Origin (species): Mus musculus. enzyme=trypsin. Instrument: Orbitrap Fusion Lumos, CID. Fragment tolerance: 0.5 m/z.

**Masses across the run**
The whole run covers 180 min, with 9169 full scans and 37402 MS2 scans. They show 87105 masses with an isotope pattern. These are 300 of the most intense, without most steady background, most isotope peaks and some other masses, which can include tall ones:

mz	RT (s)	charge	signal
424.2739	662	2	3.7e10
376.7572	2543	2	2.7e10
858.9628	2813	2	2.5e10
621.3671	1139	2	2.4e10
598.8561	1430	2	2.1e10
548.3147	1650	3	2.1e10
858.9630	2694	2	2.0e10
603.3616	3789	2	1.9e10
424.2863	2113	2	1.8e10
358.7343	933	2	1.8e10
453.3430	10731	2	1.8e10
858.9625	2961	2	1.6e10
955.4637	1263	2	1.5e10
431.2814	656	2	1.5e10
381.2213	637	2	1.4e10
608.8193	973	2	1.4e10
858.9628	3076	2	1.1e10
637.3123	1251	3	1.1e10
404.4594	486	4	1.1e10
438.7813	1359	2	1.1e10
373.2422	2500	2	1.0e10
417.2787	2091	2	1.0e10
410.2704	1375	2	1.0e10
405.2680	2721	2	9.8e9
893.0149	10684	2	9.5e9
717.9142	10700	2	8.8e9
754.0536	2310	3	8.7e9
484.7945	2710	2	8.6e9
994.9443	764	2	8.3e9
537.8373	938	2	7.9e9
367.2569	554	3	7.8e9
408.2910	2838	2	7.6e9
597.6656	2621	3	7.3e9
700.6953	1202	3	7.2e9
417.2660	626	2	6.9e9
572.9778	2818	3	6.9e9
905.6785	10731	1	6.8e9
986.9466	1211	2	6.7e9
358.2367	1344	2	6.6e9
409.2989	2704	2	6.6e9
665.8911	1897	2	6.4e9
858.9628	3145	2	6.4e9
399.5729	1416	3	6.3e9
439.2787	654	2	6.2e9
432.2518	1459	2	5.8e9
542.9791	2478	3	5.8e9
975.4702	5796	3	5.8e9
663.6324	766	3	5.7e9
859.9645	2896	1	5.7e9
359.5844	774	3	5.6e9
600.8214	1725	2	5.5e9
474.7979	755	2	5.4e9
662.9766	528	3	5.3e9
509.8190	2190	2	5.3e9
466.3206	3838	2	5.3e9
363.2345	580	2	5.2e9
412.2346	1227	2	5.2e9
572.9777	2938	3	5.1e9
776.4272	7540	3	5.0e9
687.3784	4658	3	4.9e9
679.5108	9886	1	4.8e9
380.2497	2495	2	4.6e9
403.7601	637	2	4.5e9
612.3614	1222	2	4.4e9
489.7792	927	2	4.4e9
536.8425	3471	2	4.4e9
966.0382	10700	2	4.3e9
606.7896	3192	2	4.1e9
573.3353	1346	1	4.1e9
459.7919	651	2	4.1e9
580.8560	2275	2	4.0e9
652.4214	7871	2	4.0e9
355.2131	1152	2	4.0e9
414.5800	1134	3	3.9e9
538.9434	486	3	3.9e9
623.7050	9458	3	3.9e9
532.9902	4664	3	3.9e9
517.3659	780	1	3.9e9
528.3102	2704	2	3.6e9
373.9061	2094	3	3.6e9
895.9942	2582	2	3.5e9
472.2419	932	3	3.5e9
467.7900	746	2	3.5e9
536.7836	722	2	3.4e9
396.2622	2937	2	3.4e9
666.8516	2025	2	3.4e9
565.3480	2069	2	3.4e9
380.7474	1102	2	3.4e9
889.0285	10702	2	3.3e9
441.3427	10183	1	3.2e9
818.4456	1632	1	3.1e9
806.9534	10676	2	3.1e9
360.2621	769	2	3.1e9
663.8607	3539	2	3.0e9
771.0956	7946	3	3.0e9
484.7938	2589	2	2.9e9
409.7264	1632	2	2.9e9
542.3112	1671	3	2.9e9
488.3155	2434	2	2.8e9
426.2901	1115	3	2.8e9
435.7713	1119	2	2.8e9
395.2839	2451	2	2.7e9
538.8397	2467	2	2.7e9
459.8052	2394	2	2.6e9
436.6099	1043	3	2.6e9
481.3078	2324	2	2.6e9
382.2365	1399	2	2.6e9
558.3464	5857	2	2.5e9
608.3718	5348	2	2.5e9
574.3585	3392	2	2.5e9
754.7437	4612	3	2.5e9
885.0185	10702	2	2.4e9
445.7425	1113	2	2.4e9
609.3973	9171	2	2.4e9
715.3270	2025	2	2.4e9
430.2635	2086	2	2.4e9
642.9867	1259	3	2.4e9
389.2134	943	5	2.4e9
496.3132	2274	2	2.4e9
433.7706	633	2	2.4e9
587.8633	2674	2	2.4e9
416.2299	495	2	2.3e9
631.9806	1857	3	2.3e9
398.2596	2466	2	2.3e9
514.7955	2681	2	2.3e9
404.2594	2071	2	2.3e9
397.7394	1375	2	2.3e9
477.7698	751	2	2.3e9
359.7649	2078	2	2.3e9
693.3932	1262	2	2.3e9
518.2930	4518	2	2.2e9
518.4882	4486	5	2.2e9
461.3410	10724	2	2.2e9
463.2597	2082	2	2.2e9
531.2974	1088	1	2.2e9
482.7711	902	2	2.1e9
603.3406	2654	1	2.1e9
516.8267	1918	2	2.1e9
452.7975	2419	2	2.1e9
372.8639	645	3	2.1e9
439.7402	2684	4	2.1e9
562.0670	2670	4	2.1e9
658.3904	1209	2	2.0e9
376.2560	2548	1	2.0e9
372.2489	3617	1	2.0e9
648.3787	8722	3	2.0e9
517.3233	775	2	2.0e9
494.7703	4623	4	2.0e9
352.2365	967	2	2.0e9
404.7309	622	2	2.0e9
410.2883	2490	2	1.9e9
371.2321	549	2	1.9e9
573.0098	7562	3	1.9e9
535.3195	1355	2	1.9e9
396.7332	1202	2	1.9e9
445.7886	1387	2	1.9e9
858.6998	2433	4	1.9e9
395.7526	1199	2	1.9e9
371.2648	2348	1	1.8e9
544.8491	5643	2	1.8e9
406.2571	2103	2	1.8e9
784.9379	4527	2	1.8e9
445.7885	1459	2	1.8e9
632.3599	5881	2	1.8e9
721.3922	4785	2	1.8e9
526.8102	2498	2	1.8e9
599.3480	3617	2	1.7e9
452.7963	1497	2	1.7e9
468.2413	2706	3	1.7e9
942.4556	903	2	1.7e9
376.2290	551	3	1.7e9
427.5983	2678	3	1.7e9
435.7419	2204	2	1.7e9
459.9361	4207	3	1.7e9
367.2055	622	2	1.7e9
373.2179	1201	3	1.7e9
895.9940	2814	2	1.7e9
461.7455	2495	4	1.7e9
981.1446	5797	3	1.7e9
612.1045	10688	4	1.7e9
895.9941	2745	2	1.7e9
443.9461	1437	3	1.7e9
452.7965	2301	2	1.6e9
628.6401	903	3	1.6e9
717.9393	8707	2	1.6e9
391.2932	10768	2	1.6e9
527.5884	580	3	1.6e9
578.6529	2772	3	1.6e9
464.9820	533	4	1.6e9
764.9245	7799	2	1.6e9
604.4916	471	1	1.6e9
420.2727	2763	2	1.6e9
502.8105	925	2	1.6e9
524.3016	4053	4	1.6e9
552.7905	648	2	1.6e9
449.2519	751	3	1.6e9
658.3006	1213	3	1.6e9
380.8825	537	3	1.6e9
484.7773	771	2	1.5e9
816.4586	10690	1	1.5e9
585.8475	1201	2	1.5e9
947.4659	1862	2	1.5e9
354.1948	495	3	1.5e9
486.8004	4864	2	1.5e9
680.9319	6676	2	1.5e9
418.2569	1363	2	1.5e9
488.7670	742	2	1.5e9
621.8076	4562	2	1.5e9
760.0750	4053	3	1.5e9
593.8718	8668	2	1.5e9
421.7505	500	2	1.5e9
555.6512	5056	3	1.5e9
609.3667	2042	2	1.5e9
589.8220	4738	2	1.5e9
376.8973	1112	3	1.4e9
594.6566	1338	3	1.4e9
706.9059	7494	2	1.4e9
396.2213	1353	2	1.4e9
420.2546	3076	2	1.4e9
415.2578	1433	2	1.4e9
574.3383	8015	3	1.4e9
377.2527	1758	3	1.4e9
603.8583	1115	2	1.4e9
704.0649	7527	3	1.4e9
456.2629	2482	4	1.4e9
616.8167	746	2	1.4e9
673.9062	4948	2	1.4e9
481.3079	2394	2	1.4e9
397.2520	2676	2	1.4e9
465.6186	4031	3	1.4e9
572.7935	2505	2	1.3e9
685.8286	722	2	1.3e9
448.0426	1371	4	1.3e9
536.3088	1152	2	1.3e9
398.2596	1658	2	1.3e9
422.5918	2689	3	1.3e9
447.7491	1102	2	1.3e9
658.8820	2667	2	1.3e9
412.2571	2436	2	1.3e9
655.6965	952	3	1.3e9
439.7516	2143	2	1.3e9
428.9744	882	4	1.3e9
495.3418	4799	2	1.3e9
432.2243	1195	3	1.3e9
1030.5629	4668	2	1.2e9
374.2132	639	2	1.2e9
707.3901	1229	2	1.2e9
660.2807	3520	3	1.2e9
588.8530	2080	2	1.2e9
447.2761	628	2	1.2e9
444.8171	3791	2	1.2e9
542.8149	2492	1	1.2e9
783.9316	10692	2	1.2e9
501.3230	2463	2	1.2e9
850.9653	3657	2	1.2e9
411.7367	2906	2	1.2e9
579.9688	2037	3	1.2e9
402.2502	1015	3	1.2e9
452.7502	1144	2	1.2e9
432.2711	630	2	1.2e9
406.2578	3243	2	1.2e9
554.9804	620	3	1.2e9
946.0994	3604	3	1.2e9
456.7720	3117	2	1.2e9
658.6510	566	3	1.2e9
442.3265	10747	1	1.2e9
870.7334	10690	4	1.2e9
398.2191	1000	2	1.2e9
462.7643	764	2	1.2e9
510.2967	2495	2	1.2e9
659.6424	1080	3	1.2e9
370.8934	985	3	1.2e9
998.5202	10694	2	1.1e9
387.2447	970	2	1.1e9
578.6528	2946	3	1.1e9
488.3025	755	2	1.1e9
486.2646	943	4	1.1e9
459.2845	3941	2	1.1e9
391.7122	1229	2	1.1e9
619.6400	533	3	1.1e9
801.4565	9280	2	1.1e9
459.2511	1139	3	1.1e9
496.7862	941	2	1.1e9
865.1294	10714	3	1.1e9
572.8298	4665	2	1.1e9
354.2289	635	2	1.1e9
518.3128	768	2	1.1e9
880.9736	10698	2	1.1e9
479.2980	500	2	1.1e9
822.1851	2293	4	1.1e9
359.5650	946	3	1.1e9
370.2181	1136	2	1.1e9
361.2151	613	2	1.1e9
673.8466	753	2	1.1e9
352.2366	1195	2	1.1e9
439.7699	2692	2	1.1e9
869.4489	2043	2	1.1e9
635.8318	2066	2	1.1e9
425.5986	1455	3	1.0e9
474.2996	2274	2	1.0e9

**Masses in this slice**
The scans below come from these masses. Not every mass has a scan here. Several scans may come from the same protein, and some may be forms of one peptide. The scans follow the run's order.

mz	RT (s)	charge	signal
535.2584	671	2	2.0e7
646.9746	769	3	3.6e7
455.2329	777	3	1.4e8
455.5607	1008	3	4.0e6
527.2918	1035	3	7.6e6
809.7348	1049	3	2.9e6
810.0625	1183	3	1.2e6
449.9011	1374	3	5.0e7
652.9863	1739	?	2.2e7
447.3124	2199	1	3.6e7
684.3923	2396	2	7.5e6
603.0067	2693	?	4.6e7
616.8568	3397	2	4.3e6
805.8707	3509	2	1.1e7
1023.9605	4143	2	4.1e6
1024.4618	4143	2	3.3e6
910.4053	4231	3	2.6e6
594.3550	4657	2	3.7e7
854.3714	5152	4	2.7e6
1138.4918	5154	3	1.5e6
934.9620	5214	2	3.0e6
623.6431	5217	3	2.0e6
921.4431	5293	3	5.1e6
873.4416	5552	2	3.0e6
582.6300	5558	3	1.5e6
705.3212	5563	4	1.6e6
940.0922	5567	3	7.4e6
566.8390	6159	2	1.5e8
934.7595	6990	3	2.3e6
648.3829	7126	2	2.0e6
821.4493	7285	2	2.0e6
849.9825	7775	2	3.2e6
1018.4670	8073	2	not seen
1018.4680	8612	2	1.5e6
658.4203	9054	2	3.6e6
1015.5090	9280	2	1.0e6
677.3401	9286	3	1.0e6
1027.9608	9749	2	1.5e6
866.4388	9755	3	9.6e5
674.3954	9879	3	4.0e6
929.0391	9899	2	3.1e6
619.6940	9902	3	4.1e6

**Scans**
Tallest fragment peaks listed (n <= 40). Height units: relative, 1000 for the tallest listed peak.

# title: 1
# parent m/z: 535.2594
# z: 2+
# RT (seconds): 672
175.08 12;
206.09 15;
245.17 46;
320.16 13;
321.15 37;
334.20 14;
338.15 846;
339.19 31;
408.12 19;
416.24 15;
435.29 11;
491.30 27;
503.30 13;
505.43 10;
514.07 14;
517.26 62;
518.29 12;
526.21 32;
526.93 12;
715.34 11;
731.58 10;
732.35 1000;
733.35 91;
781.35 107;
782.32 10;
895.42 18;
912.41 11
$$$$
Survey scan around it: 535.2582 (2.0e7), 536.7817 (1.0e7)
Possible sequences:
  (tmt)-GENSDYR | 90%
Protein: Palmitoyl thioesterase CPT1C (Cpt1c, Q8BGD5)
Fragment annotation:
mz,ion
175.08,y1
338.15,y2
732.35,b5
895.42,b6
321.15,y2-NH3
526.21,parent-H2O^2+
733.35,b5 M+1

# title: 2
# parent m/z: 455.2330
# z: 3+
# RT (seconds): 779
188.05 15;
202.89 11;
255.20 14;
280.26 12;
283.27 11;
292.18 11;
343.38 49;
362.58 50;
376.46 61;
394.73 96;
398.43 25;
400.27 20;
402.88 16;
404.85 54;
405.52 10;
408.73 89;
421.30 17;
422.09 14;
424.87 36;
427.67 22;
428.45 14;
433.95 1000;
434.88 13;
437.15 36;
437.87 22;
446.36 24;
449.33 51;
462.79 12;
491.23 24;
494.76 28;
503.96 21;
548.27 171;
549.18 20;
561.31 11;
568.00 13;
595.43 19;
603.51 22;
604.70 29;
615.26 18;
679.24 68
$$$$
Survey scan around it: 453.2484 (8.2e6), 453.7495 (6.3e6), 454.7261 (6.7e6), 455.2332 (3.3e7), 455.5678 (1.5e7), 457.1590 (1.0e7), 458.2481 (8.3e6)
Possible sequences:
  (tmt)-NGMM(ox)HGDK(tmt) | 50%
  (tmt)-NGM(ox)MHGDK(tmt) | 45%
The site of the modification is ambiguous.
Protein: Beta-2-glycoprotein 1 (Apoh, Q01339)
Fragment annotation under the best match:
mz,ion
491.23,y2
548.27,y3
343.38,y4^2+
679.24,b4
408.73,b5^2+
437.15,b6^2+
494.76,b7^2+
549.18,y3 M+1

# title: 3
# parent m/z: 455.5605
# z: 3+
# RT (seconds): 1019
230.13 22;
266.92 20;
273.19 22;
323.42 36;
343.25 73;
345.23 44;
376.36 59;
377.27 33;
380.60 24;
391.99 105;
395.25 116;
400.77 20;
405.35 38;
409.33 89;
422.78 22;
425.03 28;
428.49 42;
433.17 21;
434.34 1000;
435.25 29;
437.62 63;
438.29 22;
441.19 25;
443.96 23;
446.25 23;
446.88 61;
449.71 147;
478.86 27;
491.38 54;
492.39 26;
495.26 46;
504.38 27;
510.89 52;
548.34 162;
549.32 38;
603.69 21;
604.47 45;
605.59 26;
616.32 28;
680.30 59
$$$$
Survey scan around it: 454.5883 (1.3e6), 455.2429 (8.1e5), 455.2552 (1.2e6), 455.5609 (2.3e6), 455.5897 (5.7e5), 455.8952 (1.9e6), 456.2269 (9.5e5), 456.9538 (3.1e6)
Possible sequences:
  (tmt)-N(deam)GM(ox)MHGDK(tmt) | 85%
  (tmt)-N(deam)GMM(ox)HGDK(tmt) | 10%
The site of the modification is ambiguous.
Protein: Beta-2-glycoprotein 1 (Apoh, Q01339)
Fragment annotation under the best match:
mz,ion
376.36,y1
491.38,y2
548.34,y3
343.25,y4^2+
510.89,y7^2+
345.23,b1
680.30,b4
409.33,b5^2+
495.26,b7^2+
449.71,parent-H2O^3+

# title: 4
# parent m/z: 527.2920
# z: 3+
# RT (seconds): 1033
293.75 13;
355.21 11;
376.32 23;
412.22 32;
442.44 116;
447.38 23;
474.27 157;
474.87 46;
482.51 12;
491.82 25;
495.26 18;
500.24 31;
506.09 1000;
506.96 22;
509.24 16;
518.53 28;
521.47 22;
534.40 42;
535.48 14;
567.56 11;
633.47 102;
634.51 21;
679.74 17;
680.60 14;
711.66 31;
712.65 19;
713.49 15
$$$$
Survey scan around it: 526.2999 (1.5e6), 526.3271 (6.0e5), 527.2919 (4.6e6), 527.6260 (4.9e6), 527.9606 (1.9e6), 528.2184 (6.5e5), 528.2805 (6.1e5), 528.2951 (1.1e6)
Possible sequences:
  (tmt)-RNNM(ox)ADVSAK(tmt) | 99%
Protein: RUS family member 1 (Rusf1, Q91W34)
Fragment annotation:
mz,ion
376.32,y1
447.38,y2
534.40,y3
633.47,y4
500.24,b2
474.27,b6^2+
521.47,parent-H2O^3+
535.48,y3 M+1
634.51,y4 M+1

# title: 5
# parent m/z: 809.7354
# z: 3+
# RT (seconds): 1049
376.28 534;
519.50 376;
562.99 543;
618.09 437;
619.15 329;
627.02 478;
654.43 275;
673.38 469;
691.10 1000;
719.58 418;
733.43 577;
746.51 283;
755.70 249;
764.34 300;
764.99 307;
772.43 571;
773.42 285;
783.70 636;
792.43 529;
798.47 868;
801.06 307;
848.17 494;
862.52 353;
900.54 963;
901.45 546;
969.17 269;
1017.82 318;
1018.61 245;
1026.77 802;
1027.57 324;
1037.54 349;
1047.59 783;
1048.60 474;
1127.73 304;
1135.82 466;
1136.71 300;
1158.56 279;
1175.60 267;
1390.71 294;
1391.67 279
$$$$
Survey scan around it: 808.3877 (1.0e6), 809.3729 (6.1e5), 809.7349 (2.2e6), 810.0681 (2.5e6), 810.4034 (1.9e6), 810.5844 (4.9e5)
Possible sequences:
  (tmt)-GEEGAVQHSQQGQENQDK(tmt) | 99%
Protein: AHNAK nucleoprotein 2 (Ahnak2, A0A7N9VR94)
Fragment annotation:
mz,ion
376.28,y1
733.43,y4
862.52,y5
1047.59,y7
1175.60,y8
1390.71,y10
764.34,y11^2+
673.38,b5
772.43,b6
900.54,b7
1037.54,b8
519.50,b8^2+
562.99,b9^2+
627.02,b10^2+
691.10,b11^2+
719.58,b12^2+
783.70,b13^2+
848.17,b14^2+
969.17,b16^2+
1026.77,b17^2+
1158.56,y8-NH3
755.70,y11-H2O^2+ or y11-NH3^2+
773.42,b6 M+1
901.45,b7 M+1
1048.60,y7 M+1
1391.67,y10 M+1

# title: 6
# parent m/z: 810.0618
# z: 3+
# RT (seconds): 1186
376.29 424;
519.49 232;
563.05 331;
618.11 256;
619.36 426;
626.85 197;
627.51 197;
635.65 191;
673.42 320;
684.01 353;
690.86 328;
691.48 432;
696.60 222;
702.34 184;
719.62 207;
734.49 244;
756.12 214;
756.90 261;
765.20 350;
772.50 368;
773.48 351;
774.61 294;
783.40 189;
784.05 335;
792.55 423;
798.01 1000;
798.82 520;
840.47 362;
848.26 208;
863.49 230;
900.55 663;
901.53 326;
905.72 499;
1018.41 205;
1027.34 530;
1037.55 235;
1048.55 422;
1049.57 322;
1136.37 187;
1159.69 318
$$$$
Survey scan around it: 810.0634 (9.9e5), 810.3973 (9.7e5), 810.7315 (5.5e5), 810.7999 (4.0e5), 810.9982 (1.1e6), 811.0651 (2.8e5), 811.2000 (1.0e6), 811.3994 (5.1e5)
Relative to scan 5, the neutral mass is about 0.98 Da heavier. The peaks in common include scan 5's b8^2+, b9^2+, b10^2+, b11^2+, b12^2+, b13^2+, b14^2+ and y1.
Possible sequences:
  (tmt)-GEEGAVQHSQQGQEN(deam)QDK(tmt) | 98%
Protein: AHNAK nucleoprotein 2 (Ahnak2, A0A7N9VR94)
Fragment annotation:
mz,ion
376.29,y1
619.36,y3
734.49,y4
863.49,y5
1048.55,y7
696.60,y10^2+
765.20,y11^2+
673.42,b5
772.50,b6
900.55,b7
1037.55,b8
519.49,b8^2+
563.05,b9^2+
626.85,b10^2+
690.86,b11^2+
719.62,b12^2+
783.40,b13^2+
848.26,b14^2+
905.72,b15^2+
1027.34,b17^2+
756.12,y11-H2O^2+
618.11,b10-H2O^2+
901.53,b7 M+1
1049.57,y7 M+1

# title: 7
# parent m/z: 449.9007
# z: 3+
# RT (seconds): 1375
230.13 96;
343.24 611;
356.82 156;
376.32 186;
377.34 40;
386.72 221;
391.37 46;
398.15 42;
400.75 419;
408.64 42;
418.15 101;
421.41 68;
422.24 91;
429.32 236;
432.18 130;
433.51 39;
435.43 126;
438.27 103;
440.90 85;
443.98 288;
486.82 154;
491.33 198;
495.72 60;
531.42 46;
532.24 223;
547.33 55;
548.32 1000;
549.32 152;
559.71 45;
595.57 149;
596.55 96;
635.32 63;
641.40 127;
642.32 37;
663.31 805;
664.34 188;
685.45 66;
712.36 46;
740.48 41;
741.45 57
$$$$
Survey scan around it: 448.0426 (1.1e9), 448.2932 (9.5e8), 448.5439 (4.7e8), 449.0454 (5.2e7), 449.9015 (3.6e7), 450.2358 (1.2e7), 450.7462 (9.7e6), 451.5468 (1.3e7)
Against scan 3, this peptide measures about 16.98 Da lighter. Shared peaks include scan 3's y1, y2, y3 and y4^2+. Shifted by that mass, divided by the ion's charge: that scan's b4 to 663.31, b5^2+ to 400.75, b7^2+ to 486.82.
Possible sequences:
  (tmt)-NGMMHGDK(tmt) | 99%
Protein: Beta-2-glycoprotein 1 (Apoh, Q01339)
Fragment annotation:
mz,ion
376.32,y1
491.33,y2
548.32,y3
685.45,y4
343.24,y4^2+
408.64,y5^2+
532.24,b3
663.31,b4
400.75,b5^2+
429.32,b6^2+
486.82,b7^2+
443.98,parent-H2O^3+
377.34,y1 M+1
549.32,y3 M+1
664.34,b4 M+1

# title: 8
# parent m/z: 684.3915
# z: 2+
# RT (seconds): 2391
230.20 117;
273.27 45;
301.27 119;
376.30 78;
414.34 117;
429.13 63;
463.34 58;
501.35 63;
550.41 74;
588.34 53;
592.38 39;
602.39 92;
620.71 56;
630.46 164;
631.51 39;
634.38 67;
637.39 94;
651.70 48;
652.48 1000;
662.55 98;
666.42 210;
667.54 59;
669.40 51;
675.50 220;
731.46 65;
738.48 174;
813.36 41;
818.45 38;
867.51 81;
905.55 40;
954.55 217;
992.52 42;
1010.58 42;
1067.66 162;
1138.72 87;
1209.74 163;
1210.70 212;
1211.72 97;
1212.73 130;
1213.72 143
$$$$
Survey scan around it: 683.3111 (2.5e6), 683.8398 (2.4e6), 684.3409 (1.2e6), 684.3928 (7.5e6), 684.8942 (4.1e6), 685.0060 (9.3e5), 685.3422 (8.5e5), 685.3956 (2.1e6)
Possible sequences:
  (tmt)-ALSETSSSK(tmt) | 99%
Protein: Potassium voltage-gated channel subfamily B member 1 (Kcnb1, Q03717)
Fragment annotation:
mz,ion
376.30,y1
463.34,y2
550.41,y3
637.39,y4
738.48,y5
867.51,y6
954.55,y7
1067.66,y8
301.27,b1
414.34,b2
501.35,b3
630.46,b4
731.46,b5
818.45,b6
905.55,b7
992.52,b8
273.27,a1
602.39,a4
675.50,parent-H2O^2+
631.51,b4 M+1

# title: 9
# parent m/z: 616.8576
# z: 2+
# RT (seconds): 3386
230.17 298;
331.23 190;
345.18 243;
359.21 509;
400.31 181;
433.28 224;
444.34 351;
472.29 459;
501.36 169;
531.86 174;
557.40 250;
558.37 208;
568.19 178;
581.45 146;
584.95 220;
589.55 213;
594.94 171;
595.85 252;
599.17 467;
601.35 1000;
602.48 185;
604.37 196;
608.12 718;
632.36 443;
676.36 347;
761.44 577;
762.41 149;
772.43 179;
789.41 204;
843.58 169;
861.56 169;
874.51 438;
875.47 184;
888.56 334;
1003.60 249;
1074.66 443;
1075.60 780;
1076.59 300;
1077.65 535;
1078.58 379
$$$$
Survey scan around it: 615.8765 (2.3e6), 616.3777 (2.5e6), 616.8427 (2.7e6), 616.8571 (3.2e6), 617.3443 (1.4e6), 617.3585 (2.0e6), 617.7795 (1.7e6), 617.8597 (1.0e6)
Possible sequences:
  (tmt)-EIC(cam)PAGK(tmt) | 65%
  anything else | 35%
Protein: Latent-transforming growth factor beta-binding protein 3 (Ltbp3, Q61810), if the peptide is right
Fragment annotation:
mz,ion
433.28,y2
601.35,y4
761.44,y5
874.51,y6
359.21,b1
472.29,b2
632.36,b3
331.23,a1
444.34,a2
604.37,a3
772.43,a5
608.12,parent-H2O^2+
602.48,y4 M+1
762.41,y5 M+1
875.47,y6 M+1

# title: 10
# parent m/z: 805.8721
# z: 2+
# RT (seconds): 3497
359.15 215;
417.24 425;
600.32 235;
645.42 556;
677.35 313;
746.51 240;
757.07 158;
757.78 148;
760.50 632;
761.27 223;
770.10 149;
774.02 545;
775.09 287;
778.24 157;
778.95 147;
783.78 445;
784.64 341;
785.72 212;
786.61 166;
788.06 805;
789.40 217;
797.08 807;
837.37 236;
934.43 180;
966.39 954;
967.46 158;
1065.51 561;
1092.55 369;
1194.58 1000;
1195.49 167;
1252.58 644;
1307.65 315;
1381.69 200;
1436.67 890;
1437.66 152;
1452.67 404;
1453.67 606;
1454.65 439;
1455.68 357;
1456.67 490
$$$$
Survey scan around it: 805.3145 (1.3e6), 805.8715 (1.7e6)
Possible sequences:
  (tmt)-EC(cam)GTC(cam)EVELER | 99%
Protein: Uveal autoantigen with coiled-coil domains and ankyrin repeats (Uaca, Q8CGB3)
Fragment annotation:
mz,ion
417.24,y3
645.42,y5
934.43,y7
1092.55,y9
1252.58,y10
359.15,b1
677.35,b4
837.37,b5
966.39,b6
1065.51,b7
1194.58,b8
1307.65,b9
1436.67,b10
797.08,parent-H2O^2+
967.46,b6 M+1
1195.49,b8 M+1
1437.66,b10 M+1

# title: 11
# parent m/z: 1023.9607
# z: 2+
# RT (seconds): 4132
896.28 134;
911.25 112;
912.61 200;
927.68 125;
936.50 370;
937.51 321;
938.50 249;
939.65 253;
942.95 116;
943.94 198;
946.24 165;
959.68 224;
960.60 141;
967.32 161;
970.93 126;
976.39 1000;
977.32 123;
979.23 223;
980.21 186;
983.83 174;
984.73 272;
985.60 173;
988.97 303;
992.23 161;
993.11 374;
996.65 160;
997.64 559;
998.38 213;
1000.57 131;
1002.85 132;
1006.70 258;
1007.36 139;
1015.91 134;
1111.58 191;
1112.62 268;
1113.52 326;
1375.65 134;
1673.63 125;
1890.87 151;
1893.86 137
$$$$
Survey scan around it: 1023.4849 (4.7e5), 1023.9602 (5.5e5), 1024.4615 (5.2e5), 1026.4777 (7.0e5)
Possible sequences:
  (tmt)-EGEEFDNTC(cam)C(cam)AEK(tmt) | 90%
Protein: Potassium voltage-gated channel subfamily B member 1 (Kcnb1, Q03717)
Fragment annotation:
mz,ion
896.28,y5
997.64,y6
1111.58,y7
936.50,b6

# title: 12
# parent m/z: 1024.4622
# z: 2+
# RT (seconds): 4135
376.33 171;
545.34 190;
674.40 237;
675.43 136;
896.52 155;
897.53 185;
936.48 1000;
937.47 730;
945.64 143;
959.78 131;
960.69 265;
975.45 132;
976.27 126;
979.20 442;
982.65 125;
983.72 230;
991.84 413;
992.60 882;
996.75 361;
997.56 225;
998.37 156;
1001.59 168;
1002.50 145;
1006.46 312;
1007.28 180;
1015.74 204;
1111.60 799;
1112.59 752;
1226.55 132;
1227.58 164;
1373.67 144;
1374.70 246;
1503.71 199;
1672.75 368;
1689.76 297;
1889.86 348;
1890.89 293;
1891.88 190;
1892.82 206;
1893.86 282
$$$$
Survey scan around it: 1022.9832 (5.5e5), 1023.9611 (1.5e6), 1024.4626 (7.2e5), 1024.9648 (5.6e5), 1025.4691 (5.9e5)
Possible sequences:
  (tmt)-EGEEFDNTC(cam)C(cam)AEK(tmt) as its M+1 isotope | 95%
Protein: Potassium voltage-gated channel subfamily B member 1 (Kcnb1, Q03717)
Fragment annotation:
mz,ion
376.33,y1
896.52,y5
997.56,y6
1111.60,y7
1226.55,y8
1373.67,y9
545.34,b3
674.40,b4
936.48,b6
675.43,b4 M+1
937.47,b6 M+1
998.37,y6 M+1

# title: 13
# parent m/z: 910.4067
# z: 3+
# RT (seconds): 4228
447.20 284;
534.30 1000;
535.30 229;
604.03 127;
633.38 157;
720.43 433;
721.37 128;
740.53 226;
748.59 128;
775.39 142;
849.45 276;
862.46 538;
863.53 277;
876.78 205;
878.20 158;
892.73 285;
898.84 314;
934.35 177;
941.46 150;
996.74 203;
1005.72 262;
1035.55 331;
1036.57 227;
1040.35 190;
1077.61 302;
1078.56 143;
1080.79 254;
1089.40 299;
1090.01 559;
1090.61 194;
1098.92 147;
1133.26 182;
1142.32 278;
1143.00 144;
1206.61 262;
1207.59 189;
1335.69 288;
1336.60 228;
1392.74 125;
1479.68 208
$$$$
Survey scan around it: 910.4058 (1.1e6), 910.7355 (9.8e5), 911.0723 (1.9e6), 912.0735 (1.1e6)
Possible sequences:
  (tmt)-GTMDDISQEEGSSQGEESVSGSQR | 99%
Protein: Structural maintenance of chromosomes protein 1A (Smc1a, Q9CU62)
Fragment annotation:
mz,ion
447.20,y4
534.30,y5
633.38,y6
720.43,y7
849.45,y8
1035.55,y10
934.35,y18^2+
862.46,b6
1077.61,b8
1206.61,b9
604.03,b9^2+
1335.69,b10
1392.74,b11
1479.68,b12
740.53,b12^2+
876.78,b15^2+
1005.72,b17^2+
1098.92,b19^2+
1142.32,b20^2+
996.74,b17-H2O^2+
1133.26,b20-H2O^2+
535.30,y5 M+1
721.37,y7 M+1
863.53,b6 M+1
1036.57,y10 M+1
1078.56,b8 M+1
1207.59,b9 M+1
1336.60,b10 M+1

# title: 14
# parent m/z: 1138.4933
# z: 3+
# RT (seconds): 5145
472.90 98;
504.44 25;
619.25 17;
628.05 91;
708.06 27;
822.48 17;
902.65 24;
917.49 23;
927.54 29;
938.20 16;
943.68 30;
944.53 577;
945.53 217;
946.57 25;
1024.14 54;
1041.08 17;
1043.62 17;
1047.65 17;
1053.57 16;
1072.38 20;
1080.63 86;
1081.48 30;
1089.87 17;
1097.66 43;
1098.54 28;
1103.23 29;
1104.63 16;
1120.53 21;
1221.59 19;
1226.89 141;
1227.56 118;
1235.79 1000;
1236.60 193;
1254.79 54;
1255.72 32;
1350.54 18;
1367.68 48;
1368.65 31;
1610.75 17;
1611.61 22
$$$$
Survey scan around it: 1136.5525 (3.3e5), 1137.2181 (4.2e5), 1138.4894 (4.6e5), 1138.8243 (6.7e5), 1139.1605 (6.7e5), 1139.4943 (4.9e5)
Possible sequences:
  (tmt)-DQQNSDTDSFGDAC(cam)DNC(cam)PNVPNNDQK(tmt) | 99%
Protein: Thrombospondin-3 (Thbs3, Q05895)
Fragment annotation:
mz,ion
504.44,y2
944.53,y6
472.90,y6^2+
1043.62,y7
1254.79,y9
628.05,y9^2+
708.06,y10^2+
902.65,y13^2+
1024.14,y16^2+
1097.66,y17^2+
917.49,b6
1367.68,b10
1610.75,b13
943.68,b15^2+
1080.63,b17^2+
1235.79,b20^2+
927.54,y6-NH3
1226.89,b20-H2O^2+
945.53,y6 M+1
1255.72,y9 M+1
1368.65,b10 M+1

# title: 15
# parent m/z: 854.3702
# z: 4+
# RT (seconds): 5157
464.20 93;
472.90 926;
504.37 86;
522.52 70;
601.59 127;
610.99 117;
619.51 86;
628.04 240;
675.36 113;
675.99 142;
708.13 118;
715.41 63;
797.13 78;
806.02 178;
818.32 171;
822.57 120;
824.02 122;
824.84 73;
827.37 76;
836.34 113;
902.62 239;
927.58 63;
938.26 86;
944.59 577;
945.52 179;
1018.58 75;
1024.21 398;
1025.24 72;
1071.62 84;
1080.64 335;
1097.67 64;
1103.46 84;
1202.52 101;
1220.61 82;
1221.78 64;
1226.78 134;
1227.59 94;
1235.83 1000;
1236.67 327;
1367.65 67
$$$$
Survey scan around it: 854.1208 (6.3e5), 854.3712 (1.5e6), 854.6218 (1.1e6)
Possible sequences:
  (tmt)-DQQNSDTDSFGDAC(cam)DNC(cam)PNVPNNDQK(tmt) as its M+1 isotope | 80%
  (tmt)-DQQNSDTDSFGDAC(cam)DN(deam)C(cam)PNVPNNDQK(tmt) | 10%
  (tmt)-DQQNSDTDSFGDAC(cam)DNC(cam)PN(deam)VPNNDQK(tmt) | 5%
Deamidation and a 13C precursor both add about 1 Da.
Protein: Thrombospondin-3 (Thbs3, Q05895)
Fragment annotation under the best match:
mz,ion
504.37,y2
619.51,y3
944.59,y6
472.90,y6^2+
522.52,y7^2+
628.04,y9^2+
708.13,y10^2+
822.57,y12^2+
902.62,y13^2+
938.26,y14^2+
1024.21,y16^2+
1097.67,y17^2+
715.41,b4
1018.58,b7
1220.61,b9
610.99,b9^2+
1367.65,b10
806.02,b13^2+
1080.64,b17^2+
1235.83,b20^2+
927.58,y6-NH3
1202.52,b9-H2O
797.13,b13-H2O^2+
1071.62,b17-H2O^2+
1226.78,b20-H2O^2+
601.59,b3 or y3-H2O
945.52,y6 M+1
1221.78,b9 M+1

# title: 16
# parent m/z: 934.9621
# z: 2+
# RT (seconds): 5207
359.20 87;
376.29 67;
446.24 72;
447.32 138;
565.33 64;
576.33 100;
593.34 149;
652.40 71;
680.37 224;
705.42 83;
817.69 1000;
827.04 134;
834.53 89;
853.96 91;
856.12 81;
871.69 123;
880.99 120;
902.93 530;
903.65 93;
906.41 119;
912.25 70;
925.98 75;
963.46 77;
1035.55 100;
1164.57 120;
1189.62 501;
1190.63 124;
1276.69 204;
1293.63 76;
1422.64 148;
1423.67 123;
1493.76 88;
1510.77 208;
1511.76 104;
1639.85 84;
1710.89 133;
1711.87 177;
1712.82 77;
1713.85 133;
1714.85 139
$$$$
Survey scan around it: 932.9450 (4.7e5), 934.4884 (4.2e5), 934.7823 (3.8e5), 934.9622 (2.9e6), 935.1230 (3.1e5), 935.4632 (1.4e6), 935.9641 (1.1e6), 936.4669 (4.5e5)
Possible sequences:
  (tmt)-ESFSPEEEEEAK(tmt) | 99%
Protein: AHNAK nucleoprotein 2 (Ahnak2, A0A7N9VR94)
Fragment annotation:
mz,ion
376.29,y1
447.32,y2
576.33,y3
705.42,y4
834.53,y5
963.46,y6
1189.62,y8
1276.69,y9
1423.67,y10
1510.77,y11
359.20,b1
446.24,b2
593.34,b3
680.37,b4
906.41,b6
1035.55,b7
1164.57,b8
1293.63,b9
1422.64,b10
1493.76,b11
565.33,a3
652.40,a4
925.98,parent-H2O^2+
1190.63,y8 M+1
1511.76,y11 M+1

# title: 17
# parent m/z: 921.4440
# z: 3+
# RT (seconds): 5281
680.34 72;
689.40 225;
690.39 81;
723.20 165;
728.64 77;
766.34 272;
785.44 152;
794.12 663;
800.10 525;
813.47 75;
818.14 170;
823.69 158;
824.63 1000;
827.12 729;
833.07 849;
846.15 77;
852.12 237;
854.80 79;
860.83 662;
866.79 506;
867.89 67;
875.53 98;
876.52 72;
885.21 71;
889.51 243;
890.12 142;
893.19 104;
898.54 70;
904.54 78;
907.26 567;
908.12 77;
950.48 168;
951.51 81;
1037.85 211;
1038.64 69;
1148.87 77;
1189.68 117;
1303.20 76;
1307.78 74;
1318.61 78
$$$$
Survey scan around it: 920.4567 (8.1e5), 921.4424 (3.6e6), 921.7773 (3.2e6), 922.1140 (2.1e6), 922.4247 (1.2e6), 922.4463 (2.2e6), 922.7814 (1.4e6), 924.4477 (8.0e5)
Possible sequences:
  (tmt)-NTEDGEGQEEHK(tmt)PQEETVTF | 75%
  anything else | 25%
Protein: AHNAK nucleoprotein 2 (Ahnak2, A0A7N9VR94), if the peptide is right
Fragment annotation:
mz,ion
950.48,y8
1307.78,y9
723.20,y10^2+
852.12,y12^2+
1037.85,y16^2+
689.40,b4
875.53,b6
1189.68,b9
1318.61,b10
907.26,b12^2+
1148.87,b16^2+
766.34,b16^3+
800.10,b17^3+
833.07,b18^3+
866.79,b19^3+
904.54,a7
690.39,b4 M+1
951.51,y8 M+1

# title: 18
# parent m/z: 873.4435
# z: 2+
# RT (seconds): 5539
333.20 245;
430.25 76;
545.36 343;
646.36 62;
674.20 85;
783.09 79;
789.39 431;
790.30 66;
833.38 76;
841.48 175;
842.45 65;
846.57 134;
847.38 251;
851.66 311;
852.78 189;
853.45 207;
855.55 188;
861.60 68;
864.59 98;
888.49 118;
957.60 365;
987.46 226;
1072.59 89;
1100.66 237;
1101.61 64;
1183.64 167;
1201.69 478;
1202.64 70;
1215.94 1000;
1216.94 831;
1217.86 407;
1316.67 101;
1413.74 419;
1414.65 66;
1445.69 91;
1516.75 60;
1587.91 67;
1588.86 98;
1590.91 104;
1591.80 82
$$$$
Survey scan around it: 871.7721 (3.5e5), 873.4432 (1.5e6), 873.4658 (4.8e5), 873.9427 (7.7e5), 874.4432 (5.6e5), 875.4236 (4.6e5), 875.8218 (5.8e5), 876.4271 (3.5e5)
Possible sequences:
  (tmt)-AEDEDVVLTPDGTR | 99%
Protein: Partitioning defective 3 homolog (Pard3, Q99NH2)
Fragment annotation:
mz,ion
333.20,y3
957.60,y9
1072.59,y10
1201.69,y11
1316.67,y12
1445.69,y13
674.20,b4
789.39,b5
888.49,b6
987.46,b7
1100.66,b8
1413.74,b11
841.48,y8-NH3
545.36,y5 or b3
1183.64,b9-H2O or y11-H2O
864.59,parent-H2O^2+
790.30,b5 M+1
842.45,y8-NH3 M+1
1101.61,b8 M+1
1202.64,y11 M+1
1414.65,b11 M+1

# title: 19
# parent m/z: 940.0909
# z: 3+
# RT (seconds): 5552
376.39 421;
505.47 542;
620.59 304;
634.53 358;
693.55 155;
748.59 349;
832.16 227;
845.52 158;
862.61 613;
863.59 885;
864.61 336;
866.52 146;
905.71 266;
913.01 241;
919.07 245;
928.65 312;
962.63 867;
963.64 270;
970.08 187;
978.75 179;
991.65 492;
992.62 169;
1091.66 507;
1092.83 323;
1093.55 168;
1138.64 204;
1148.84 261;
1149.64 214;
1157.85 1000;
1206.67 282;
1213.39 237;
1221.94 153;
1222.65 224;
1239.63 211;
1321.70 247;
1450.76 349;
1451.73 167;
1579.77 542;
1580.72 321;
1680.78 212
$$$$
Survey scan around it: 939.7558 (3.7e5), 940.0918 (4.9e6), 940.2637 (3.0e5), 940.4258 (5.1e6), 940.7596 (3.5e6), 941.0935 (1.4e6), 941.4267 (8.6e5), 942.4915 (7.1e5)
Possible sequences:
  (tmt)-YQGDGIVEDDEETM(ox)ENNEEK(tmt) | 99%
Protein: Bcl-2-associated transcription factor 1 (Bclaf1, Q8K019)
Fragment annotation:
mz,ion
376.39,y1
505.47,y2
634.53,y3
748.59,y4
862.61,y5
991.65,y6
1138.64,y7
1239.63,y8
620.59,y8^2+
978.75,y14^2+
693.55,b4
863.59,b6
962.63,b7
1091.66,b8
1206.67,b9
1321.70,b10
1450.76,b11
1579.77,b12
1680.78,b13
1157.85,b18^2+
1221.94,b19^2+
832.16,b13-H2O^2+
905.71,b14-H2O^2+
845.52,b6-H2O or y5-NH3
1213.39,b19-H2O^2+ or y19^2+
963.64,b7 M+1
992.62,y6 M+1
1092.83,b8 M+1
1451.73,b11 M+1
1580.72,b12 M+1

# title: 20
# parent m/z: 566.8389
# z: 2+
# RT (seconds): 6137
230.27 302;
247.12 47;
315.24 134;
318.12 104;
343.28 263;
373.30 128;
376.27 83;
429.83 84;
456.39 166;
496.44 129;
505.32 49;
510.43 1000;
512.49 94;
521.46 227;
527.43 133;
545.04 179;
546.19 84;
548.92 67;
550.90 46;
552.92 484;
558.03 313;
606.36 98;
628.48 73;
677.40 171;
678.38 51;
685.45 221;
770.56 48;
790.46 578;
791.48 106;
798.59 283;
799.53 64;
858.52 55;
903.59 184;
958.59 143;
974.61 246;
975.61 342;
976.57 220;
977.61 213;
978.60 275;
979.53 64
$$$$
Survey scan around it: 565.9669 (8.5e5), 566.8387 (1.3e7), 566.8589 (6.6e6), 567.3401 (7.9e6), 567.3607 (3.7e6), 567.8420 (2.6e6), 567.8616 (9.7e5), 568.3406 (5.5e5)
Possible sequences:
  (tmt)-ILATGIC(cam)R | 99%
Protein: All-trans-retinol dehydrogenase [NAD(+)] ADH7 (Adh7, Q64437)
Fragment annotation:
mz,ion
505.32,y4
606.36,y5
677.40,y6
790.46,y7
343.28,b1
456.39,b2
527.43,b3
628.48,b4
685.45,b5
798.59,b6
958.59,b7
318.12,y2-NH3
315.24,a1
770.56,a6
558.03,parent-H2O^2+
678.38,y6 M+1
791.48,y7 M+1
799.53,b6 M+1

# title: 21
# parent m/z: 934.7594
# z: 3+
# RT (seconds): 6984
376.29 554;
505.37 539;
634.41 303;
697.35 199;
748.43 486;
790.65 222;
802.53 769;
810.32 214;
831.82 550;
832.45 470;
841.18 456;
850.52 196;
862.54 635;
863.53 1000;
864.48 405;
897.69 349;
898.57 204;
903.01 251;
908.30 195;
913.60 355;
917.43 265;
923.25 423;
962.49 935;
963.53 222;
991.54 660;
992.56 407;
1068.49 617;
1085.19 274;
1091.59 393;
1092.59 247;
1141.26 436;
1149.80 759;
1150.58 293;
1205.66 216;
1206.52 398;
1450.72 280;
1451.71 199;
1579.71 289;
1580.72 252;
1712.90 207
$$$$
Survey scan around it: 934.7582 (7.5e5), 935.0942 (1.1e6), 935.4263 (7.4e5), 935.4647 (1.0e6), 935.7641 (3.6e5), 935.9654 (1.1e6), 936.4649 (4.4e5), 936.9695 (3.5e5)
Against scan 19, the neutral mass is about 15.99 Da lighter. Shared peaks include that scan's b11, b12, y1, y2, y3, y4, y5 and y6. Moved by the same mass, divided by the ion's charge: scan 19's b18^2+ to 1149.80.
Possible sequences:
  (tmt)-YQGDGIVEDDEETMENNEEK(tmt) | 99%
Protein: Bcl-2-associated transcription factor 1 (Bclaf1, Q8K019)
Fragment annotation:
mz,ion
376.29,y1
505.37,y2
634.41,y3
748.43,y4
862.54,y5
991.54,y6
863.53,b6
962.49,b7
1091.59,b8
1206.52,b9
1450.72,b11
1579.71,b12
790.65,b12^2+
841.18,b13^2+
1085.19,b17^2+
1149.80,b18^2+
831.82,b13-H2O^2+
897.69,b14-H2O^2+
1205.66,y19^2+ or y8-H2O
864.48,b6 M+1
963.53,b7 M+1
992.56,y6 M+1
1092.59,b8 M+1
1451.71,b11 M+1
1580.72,b12 M+1

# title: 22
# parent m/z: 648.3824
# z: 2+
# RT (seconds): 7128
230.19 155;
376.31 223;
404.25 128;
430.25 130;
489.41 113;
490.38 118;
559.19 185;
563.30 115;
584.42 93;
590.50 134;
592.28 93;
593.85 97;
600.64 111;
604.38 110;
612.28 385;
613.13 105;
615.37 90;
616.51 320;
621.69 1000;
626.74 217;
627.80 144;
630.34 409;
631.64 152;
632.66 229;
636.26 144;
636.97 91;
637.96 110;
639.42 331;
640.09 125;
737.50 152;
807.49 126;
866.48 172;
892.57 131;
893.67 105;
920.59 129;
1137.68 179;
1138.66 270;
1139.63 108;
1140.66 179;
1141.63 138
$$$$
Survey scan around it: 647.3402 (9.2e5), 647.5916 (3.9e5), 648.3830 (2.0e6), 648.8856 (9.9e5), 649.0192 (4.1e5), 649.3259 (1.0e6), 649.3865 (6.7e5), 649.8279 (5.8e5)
Possible sequences:
  (tmt)-AEEFTLK(tmt) | 99%
Protein: Ubiquitin/ISG15-conjugating enzyme E2 L6 (Ube2l6, Q9QZU9)
Fragment annotation:
mz,ion
376.31,y1
489.41,y2
590.50,y3
737.50,y4
866.48,y5
430.25,b2
559.19,b3
807.49,b5
920.59,b6
892.57,a6
639.42,parent-H2O^2+

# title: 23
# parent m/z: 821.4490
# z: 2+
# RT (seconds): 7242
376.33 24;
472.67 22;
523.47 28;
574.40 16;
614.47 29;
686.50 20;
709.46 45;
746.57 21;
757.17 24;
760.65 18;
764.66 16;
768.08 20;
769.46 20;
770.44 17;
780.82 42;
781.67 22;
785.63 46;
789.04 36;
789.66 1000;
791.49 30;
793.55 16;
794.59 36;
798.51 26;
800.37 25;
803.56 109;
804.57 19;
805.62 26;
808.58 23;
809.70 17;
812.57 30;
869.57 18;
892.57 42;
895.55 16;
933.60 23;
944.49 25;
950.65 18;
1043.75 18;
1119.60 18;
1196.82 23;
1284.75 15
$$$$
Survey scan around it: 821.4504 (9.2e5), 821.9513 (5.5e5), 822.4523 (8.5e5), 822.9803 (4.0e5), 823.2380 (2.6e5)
Possible sequences:
  (tmt)-QSEM(ox)LVGEFK(tmt) | 90%
Protein: Uveal autoantigen with coiled-coil domains and ankyrin repeats (Uaca, Q8CGB3)
Fragment annotation:
mz,ion
376.33,y1
523.47,y2
709.46,y4
808.58,y5
574.40,b3
933.60,b6
1119.60,b8
791.49,y5-NH3
812.57,parent-H2O^2+

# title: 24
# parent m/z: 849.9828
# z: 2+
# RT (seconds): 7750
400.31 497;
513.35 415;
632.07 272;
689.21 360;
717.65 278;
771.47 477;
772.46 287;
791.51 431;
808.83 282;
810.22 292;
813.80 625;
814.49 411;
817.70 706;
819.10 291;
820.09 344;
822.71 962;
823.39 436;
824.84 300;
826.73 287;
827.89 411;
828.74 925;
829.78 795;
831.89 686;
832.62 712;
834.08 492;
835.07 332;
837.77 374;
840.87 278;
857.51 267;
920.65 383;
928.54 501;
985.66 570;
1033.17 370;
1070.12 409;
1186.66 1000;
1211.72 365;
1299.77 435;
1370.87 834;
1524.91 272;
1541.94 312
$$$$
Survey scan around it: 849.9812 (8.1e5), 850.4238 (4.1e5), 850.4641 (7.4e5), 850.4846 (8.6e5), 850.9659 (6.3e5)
Possible sequences:
  (tmt)-VALSQEAGPETVLR | 99%
Protein: RUS family member 1 (Rusf1, Q91W34)
Fragment annotation:
mz,ion
771.47,y7
1186.66,y11
1299.77,y12
1370.87,y13
400.31,b2
513.35,b3
857.51,b6
928.54,b7
985.66,b8
1211.72,b10
1524.91,b13
840.87,parent-H2O^2+
772.46,y7 M+1

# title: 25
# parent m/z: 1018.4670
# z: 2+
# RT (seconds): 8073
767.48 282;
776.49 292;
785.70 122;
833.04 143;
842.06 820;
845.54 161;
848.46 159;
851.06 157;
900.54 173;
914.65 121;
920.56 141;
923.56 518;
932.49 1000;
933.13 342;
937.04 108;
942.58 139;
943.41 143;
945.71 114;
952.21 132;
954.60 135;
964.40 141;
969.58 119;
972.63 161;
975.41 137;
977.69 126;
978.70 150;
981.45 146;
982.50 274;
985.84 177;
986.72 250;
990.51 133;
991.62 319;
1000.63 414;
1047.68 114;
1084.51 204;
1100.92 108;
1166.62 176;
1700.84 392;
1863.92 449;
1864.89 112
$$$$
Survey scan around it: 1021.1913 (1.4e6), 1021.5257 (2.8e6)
Possible sequences:
  (tmt)-DLYANNVM(ox)SGGTTMYPG | 85%
  anything else | 15%
Protein: Actin, alpha skeletal muscle (Acta1, P68134)
Fragment annotation:
mz,ion
920.56,b6
1166.62,b8
1700.84,b14
1863.92,b15
991.62,a7
1864.89,b15 M+1

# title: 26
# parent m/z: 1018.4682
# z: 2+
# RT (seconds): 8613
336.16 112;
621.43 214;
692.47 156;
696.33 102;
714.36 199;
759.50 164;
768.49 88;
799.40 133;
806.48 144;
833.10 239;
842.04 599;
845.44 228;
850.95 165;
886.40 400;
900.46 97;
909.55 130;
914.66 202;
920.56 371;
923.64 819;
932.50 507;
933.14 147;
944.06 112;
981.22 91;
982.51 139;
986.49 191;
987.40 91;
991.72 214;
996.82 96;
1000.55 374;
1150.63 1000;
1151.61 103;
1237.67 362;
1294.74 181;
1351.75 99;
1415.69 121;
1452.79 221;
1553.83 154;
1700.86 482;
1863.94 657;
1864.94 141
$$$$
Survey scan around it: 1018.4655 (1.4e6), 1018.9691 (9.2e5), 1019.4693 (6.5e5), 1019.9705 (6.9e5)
Same precursor as scan 25, but 9 min later. A modification may sit on another residue here, which would move the fragments between the two sites. The peaks in common include scan 25's b6, b14 and b15.
Possible sequences:
  (tmt)-DLYANNVMSGGTTM(ox)YPG | 99%
Protein: Actin, alpha skeletal muscle (Acta1, P68134)
Fragment annotation:
mz,ion
336.16,y3
799.40,y8
886.40,y9
1415.69,y14
621.43,b3
692.47,b4
806.48,b5
920.56,b6
1150.63,b8
1237.67,b9
1294.74,b10
1351.75,b11
1452.79,b12
1553.83,b13
1700.86,b14
1863.94,b15
991.72,a7
1151.61,b8 M+1
1864.94,b15 M+1

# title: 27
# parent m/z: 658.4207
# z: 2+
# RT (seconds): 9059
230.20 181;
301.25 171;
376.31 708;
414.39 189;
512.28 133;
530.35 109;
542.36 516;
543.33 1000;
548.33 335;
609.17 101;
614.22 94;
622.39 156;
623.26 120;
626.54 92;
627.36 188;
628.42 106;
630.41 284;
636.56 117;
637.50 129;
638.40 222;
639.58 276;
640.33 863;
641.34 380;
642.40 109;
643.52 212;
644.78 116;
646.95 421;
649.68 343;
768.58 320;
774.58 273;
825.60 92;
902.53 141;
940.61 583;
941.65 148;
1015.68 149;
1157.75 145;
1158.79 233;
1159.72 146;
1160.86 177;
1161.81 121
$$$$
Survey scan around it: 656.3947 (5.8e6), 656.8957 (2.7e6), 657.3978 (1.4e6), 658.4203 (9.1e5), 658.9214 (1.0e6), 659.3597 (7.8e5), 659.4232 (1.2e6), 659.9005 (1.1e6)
Possible sequences:
  (tmt)-ALQLLGDK(tmt) | 99%
Protein: Sorting nexin-21 (Snx21, Q3UR97)
Fragment annotation:
mz,ion
376.31,y1
548.33,y3
774.58,y5
902.53,y6
1015.68,y7
301.25,b1
414.39,b2
542.36,b3
768.58,b5
825.60,b6
940.61,b7
530.35,y3-H2O
643.52,y4-H2O
637.50,b4-H2O
638.40,b4-NH3
649.68,parent-H2O^2+
941.65,b7 M+1

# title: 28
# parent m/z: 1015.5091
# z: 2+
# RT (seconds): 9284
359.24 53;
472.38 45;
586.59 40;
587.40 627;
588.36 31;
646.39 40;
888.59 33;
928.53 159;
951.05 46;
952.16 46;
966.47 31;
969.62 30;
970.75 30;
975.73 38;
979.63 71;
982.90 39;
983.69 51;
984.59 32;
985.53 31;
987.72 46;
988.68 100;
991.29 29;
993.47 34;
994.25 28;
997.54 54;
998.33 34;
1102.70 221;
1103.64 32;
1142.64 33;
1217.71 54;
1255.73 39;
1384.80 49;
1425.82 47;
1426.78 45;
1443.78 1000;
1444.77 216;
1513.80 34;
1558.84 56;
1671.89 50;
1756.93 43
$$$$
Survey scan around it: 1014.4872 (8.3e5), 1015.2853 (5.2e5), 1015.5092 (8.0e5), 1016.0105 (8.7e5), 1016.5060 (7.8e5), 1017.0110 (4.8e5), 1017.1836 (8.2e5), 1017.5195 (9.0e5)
Possible sequences:
  (tmt)-ELDPEDTLLEENEVR | 99%
Protein: Alpha-parvin (Parva, Q9EPC1)
Fragment annotation:
mz,ion
646.39,y5
888.59,y7
1102.70,y9
1217.71,y10
1443.78,y12
1558.84,y13
1671.89,y14
359.24,b1
472.38,b2
587.40,b3
928.53,b6
1142.64,b8
1255.73,b9
1384.80,b10
1513.80,b11
1756.93,b13
983.69,y8-H2O
1425.82,y12-H2O
588.36,b3 M+1
1103.64,y9 M+1
1444.77,y12 M+1

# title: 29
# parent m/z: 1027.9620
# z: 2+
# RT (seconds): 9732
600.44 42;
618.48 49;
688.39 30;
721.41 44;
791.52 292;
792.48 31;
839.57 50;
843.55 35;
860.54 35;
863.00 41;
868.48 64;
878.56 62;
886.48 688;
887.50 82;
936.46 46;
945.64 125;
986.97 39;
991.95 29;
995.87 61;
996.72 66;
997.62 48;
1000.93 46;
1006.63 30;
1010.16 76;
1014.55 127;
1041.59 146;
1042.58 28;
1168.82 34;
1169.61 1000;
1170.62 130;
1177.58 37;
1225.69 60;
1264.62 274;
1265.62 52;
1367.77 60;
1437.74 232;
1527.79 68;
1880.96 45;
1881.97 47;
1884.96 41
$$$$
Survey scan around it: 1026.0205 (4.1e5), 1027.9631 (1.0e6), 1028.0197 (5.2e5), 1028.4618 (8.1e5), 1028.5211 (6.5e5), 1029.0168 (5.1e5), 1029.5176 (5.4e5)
Possible sequences:
  (tmt)-SC(cam)QSVSYQPTC(cam)GTGFF | 90%
Protein: Keratin-associated protein 14 (Krtap14, O08640) (or a close relative)
Fragment annotation:
mz,ion
688.39,y6
886.48,y8
1014.55,y9
1177.58,y10
1264.62,y11
791.52,b5
878.56,b6
1041.59,b7
1169.61,b8
1367.77,b10
1527.79,b11
868.48,y8-H2O
860.54,b6-H2O
792.48,b5 M+1
887.50,y8 M+1
1042.58,b7 M+1
1170.62,b8 M+1
1265.62,y11 M+1

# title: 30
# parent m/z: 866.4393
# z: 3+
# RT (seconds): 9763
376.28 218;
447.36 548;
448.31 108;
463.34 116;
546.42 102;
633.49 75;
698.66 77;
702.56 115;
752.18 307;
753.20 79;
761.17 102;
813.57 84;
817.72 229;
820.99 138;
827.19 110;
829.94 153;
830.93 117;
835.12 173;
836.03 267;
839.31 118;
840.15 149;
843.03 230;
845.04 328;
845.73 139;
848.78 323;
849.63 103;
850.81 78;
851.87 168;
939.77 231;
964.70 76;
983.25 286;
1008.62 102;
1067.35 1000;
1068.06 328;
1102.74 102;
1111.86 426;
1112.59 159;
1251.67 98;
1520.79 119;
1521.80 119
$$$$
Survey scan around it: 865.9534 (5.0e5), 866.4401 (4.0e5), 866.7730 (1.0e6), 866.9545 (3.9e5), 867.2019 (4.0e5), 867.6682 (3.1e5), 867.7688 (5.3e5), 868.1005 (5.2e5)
Possible sequences:
  (tmt)-M(ox)NTSTFTEYTVLDESSVAK(tmt) | 90%
Protein: All-trans-retinol dehydrogenase [NAD(+)] ADH7 (Adh7, Q64437)
Fragment annotation:
mz,ion
376.28,y1
447.36,y2
546.42,y3
633.49,y4
964.70,y7
836.03,y13^2+
1520.79,b11
761.17,b11^2+
817.72,b12^2+
939.77,b14^2+
983.25,b15^2+
1111.86,b18^2+
827.19,y13-H2O^2+
752.18,b11-H2O^2+
1067.35,b17-H2O^2+
463.34,a2
702.56,b10-H2O^2+ or y5-H2O
1102.74,b18-H2O^2+ or y18-NH3^2+
448.31,y2 M+1
1521.80,b11 M+1

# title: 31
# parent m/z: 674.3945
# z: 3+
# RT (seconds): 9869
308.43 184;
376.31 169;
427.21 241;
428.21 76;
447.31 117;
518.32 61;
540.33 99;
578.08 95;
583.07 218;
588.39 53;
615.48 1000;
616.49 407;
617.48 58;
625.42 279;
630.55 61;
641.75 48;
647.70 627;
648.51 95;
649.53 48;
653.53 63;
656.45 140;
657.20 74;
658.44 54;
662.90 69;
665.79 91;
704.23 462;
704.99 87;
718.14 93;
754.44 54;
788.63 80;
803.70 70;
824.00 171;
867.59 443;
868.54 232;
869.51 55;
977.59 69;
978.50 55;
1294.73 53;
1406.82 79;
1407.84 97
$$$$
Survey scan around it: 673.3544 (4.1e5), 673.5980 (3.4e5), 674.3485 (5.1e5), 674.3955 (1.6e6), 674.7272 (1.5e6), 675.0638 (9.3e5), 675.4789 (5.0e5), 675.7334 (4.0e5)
Possible sequences:
  (tmt)-LPEGQLPEAELPAAK(tmt) | 90%
Protein: AHNAK nucleoprotein 2 (Ahnak2, A0A7N9VR94)
Fragment annotation:
mz,ion
376.31,y1
447.31,y2
518.32,y3
615.48,y4
308.43,y4^2+
578.08,y9^2+
754.44,b5
867.59,b6
583.07,b9^2+
647.70,b10^2+
1406.82,b11
704.23,b11^2+
625.42,y10-H2O^2+
718.14,y12-H2O^2+
616.49,y4 M+1
868.54,b6 M+1

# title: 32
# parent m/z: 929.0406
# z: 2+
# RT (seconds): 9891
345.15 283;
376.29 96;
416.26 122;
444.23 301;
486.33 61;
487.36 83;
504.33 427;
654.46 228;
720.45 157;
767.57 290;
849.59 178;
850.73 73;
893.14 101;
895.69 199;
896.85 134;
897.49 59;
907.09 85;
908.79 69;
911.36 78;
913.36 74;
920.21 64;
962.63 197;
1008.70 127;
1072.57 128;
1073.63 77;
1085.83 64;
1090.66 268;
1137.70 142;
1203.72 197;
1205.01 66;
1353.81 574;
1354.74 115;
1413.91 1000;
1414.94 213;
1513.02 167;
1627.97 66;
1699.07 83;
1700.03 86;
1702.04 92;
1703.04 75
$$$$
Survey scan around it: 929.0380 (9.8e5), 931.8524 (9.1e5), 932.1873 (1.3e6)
Possible sequences:
  (tmt)-DVPLIQIETDQK(tmt) | 99%
Protein: A-kinase anchor protein SPHKAP (Sphkap, Q6NSW3)
Fragment annotation:
mz,ion
376.29,y1
504.33,y2
720.45,y4
849.59,y5
962.63,y6
1090.66,y7
1203.72,y8
1413.91,y10
1513.02,y11
345.15,b1
444.23,b2
654.46,b4
767.57,b5
895.69,b6
1008.70,b7
1137.70,b8
1353.81,b10
486.33,y2-H2O
487.36,y2-NH3
1072.57,y7-H2O
416.26,a2
920.21,parent-H2O^2+
850.73,y5 M+1
896.85,b6 M+1
1354.74,b10 M+1
1414.94,y10 M+1

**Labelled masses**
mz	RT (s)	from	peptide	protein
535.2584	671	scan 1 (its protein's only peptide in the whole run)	(tmt)-GENSDYR	Cpt1c (rests on one peptide)
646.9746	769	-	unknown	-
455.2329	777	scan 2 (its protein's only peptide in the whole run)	(tmt)-NGMM(ox)HGDK(tmt) (site uncertain)	Apoh (rests on one peptide)
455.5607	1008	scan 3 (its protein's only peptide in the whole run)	(tmt)-N(deam)GM(ox)MHGDK(tmt) (site uncertain)	Apoh (rests on one peptide)
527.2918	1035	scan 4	(tmt)-RNNM(ox)ADVSAK(tmt)	Rusf1
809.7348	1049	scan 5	(tmt)-GEEGAVQHSQQGQENQDK(tmt)	Ahnak2
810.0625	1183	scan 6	(tmt)-GEEGAVQHSQQGQEN(deam)QDK(tmt)	Ahnak2
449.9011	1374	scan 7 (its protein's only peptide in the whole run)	(tmt)-NGMMHGDK(tmt)	Apoh (rests on one peptide)
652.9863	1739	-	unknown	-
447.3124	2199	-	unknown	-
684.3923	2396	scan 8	(tmt)-ALSETSSSK(tmt)	Kcnb1
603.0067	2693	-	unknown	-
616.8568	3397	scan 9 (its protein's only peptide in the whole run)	(tmt)-EIC(cam)PAGK(tmt) (uncertain)	Ltbp3, if the peptide is right (rests on one peptide)
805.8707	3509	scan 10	(tmt)-EC(cam)GTC(cam)EVELER	Uaca
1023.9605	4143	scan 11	(tmt)-EGEEFDNTC(cam)C(cam)AEK(tmt)	Kcnb1
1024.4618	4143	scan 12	(tmt)-EGEEFDNTC(cam)C(cam)AEK(tmt) as its M+1 isotope	Kcnb1
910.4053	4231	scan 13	(tmt)-GTMDDISQEEGSSQGEESVSGSQR	Smc1a
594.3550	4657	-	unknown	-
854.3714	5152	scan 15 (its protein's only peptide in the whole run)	(tmt)-DQQNSDTDSFGDAC(cam)DNC(cam)PNVPNNDQK(tmt) as its M+1 isotope (uncertain)	Thbs3 (rests on one peptide)
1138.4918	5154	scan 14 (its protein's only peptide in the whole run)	(tmt)-DQQNSDTDSFGDAC(cam)DNC(cam)PNVPNNDQK(tmt)	Thbs3 (rests on one peptide)
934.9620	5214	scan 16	(tmt)-ESFSPEEEEEAK(tmt)	Ahnak2
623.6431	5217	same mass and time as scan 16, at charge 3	(tmt)-ESFSPEEEEEAK(tmt)	Ahnak2
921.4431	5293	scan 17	(tmt)-NTEDGEGQEEHK(tmt)PQEETVTF (uncertain)	Ahnak2, if the peptide is right
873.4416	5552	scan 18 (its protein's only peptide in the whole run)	(tmt)-AEDEDVVLTPDGTR	Pard3 (rests on one peptide)
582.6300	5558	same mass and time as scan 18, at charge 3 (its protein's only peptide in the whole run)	(tmt)-AEDEDVVLTPDGTR	Pard3 (rests on one peptide)
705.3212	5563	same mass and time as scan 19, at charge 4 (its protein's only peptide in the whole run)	(tmt)-YQGDGIVEDDEETM(ox)ENNEEK(tmt)	Bclaf1 (rests on one peptide)
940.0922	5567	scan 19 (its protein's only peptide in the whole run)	(tmt)-YQGDGIVEDDEETM(ox)ENNEEK(tmt)	Bclaf1 (rests on one peptide)
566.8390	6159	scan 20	(tmt)-ILATGIC(cam)R	Adh7
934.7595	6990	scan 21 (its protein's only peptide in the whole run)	(tmt)-YQGDGIVEDDEETMENNEEK(tmt)	Bclaf1 (rests on one peptide)
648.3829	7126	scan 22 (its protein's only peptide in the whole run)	(tmt)-AEEFTLK(tmt)	Ube2l6 (rests on one peptide)
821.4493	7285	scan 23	(tmt)-QSEM(ox)LVGEFK(tmt)	Uaca
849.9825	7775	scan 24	(tmt)-VALSQEAGPETVLR	Rusf1
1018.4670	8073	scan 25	(tmt)-DLYANNVM(ox)SGGTTMYPG	Acta1
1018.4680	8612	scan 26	(tmt)-DLYANNVMSGGTTM(ox)YPG	Acta1
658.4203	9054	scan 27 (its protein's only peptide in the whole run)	(tmt)-ALQLLGDK(tmt)	Snx21 (rests on one peptide)
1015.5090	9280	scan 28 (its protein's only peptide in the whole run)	(tmt)-ELDPEDTLLEENEVR	Parva (rests on one peptide)
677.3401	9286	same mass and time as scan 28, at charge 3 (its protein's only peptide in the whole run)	(tmt)-ELDPEDTLLEENEVR	Parva (rests on one peptide)
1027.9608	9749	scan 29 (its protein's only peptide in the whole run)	(tmt)-SC(cam)QSVSYQPTC(cam)GTGFF	Krtap14 (or a close relative) (rests on one peptide)
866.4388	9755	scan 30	(tmt)-M(ox)NTSTFTEYTVLDESSVAK(tmt)	Adh7
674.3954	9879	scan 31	(tmt)-LPEGQLPEAELPAAK(tmt)	Ahnak2
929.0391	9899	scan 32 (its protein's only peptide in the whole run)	(tmt)-DVPLIQIETDQK(tmt)	Sphkap (rests on one peptide)
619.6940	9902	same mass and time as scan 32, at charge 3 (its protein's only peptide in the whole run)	(tmt)-DVPLIQIETDQK(tmt)	Sphkap (rests on one peptide)

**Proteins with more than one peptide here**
- Scans 4 and 24: 2 peptides of RUS family member 1 (Rusf1, Q91W34). These scans cover residues 219-228 and 365-378 of its 466 residues.
- Scans 5, 6, 16 and 31: 3 peptides of AHNAK nucleoprotein 2 (Ahnak2, A0A7N9VR94). These scans cover residues 195-212, 1600-1614 and 3448-3459 of its 3501 residues. Scan 17 may belong here too.
- Scans 8, 11 and 12: 2 peptides of Potassium voltage-gated channel subfamily B member 1 (Kcnb1, Q03717). These scans cover residues 159-171 and 494-502 of its 857 residues.
- Scans 10 and 23: 2 peptides of Uveal autoantigen with coiled-coil domains and ankyrin repeats (Uaca, Q8CGB3). These scans cover residues 574-583 and 599-609 of its 1411 residues.
- Scans 20 and 30: 2 peptides of All-trans-retinol dehydrogenase [NAD(+)] ADH7 (Adh7, Q64437). These scans cover residues 41-48 and 141-159 of its 374 residues.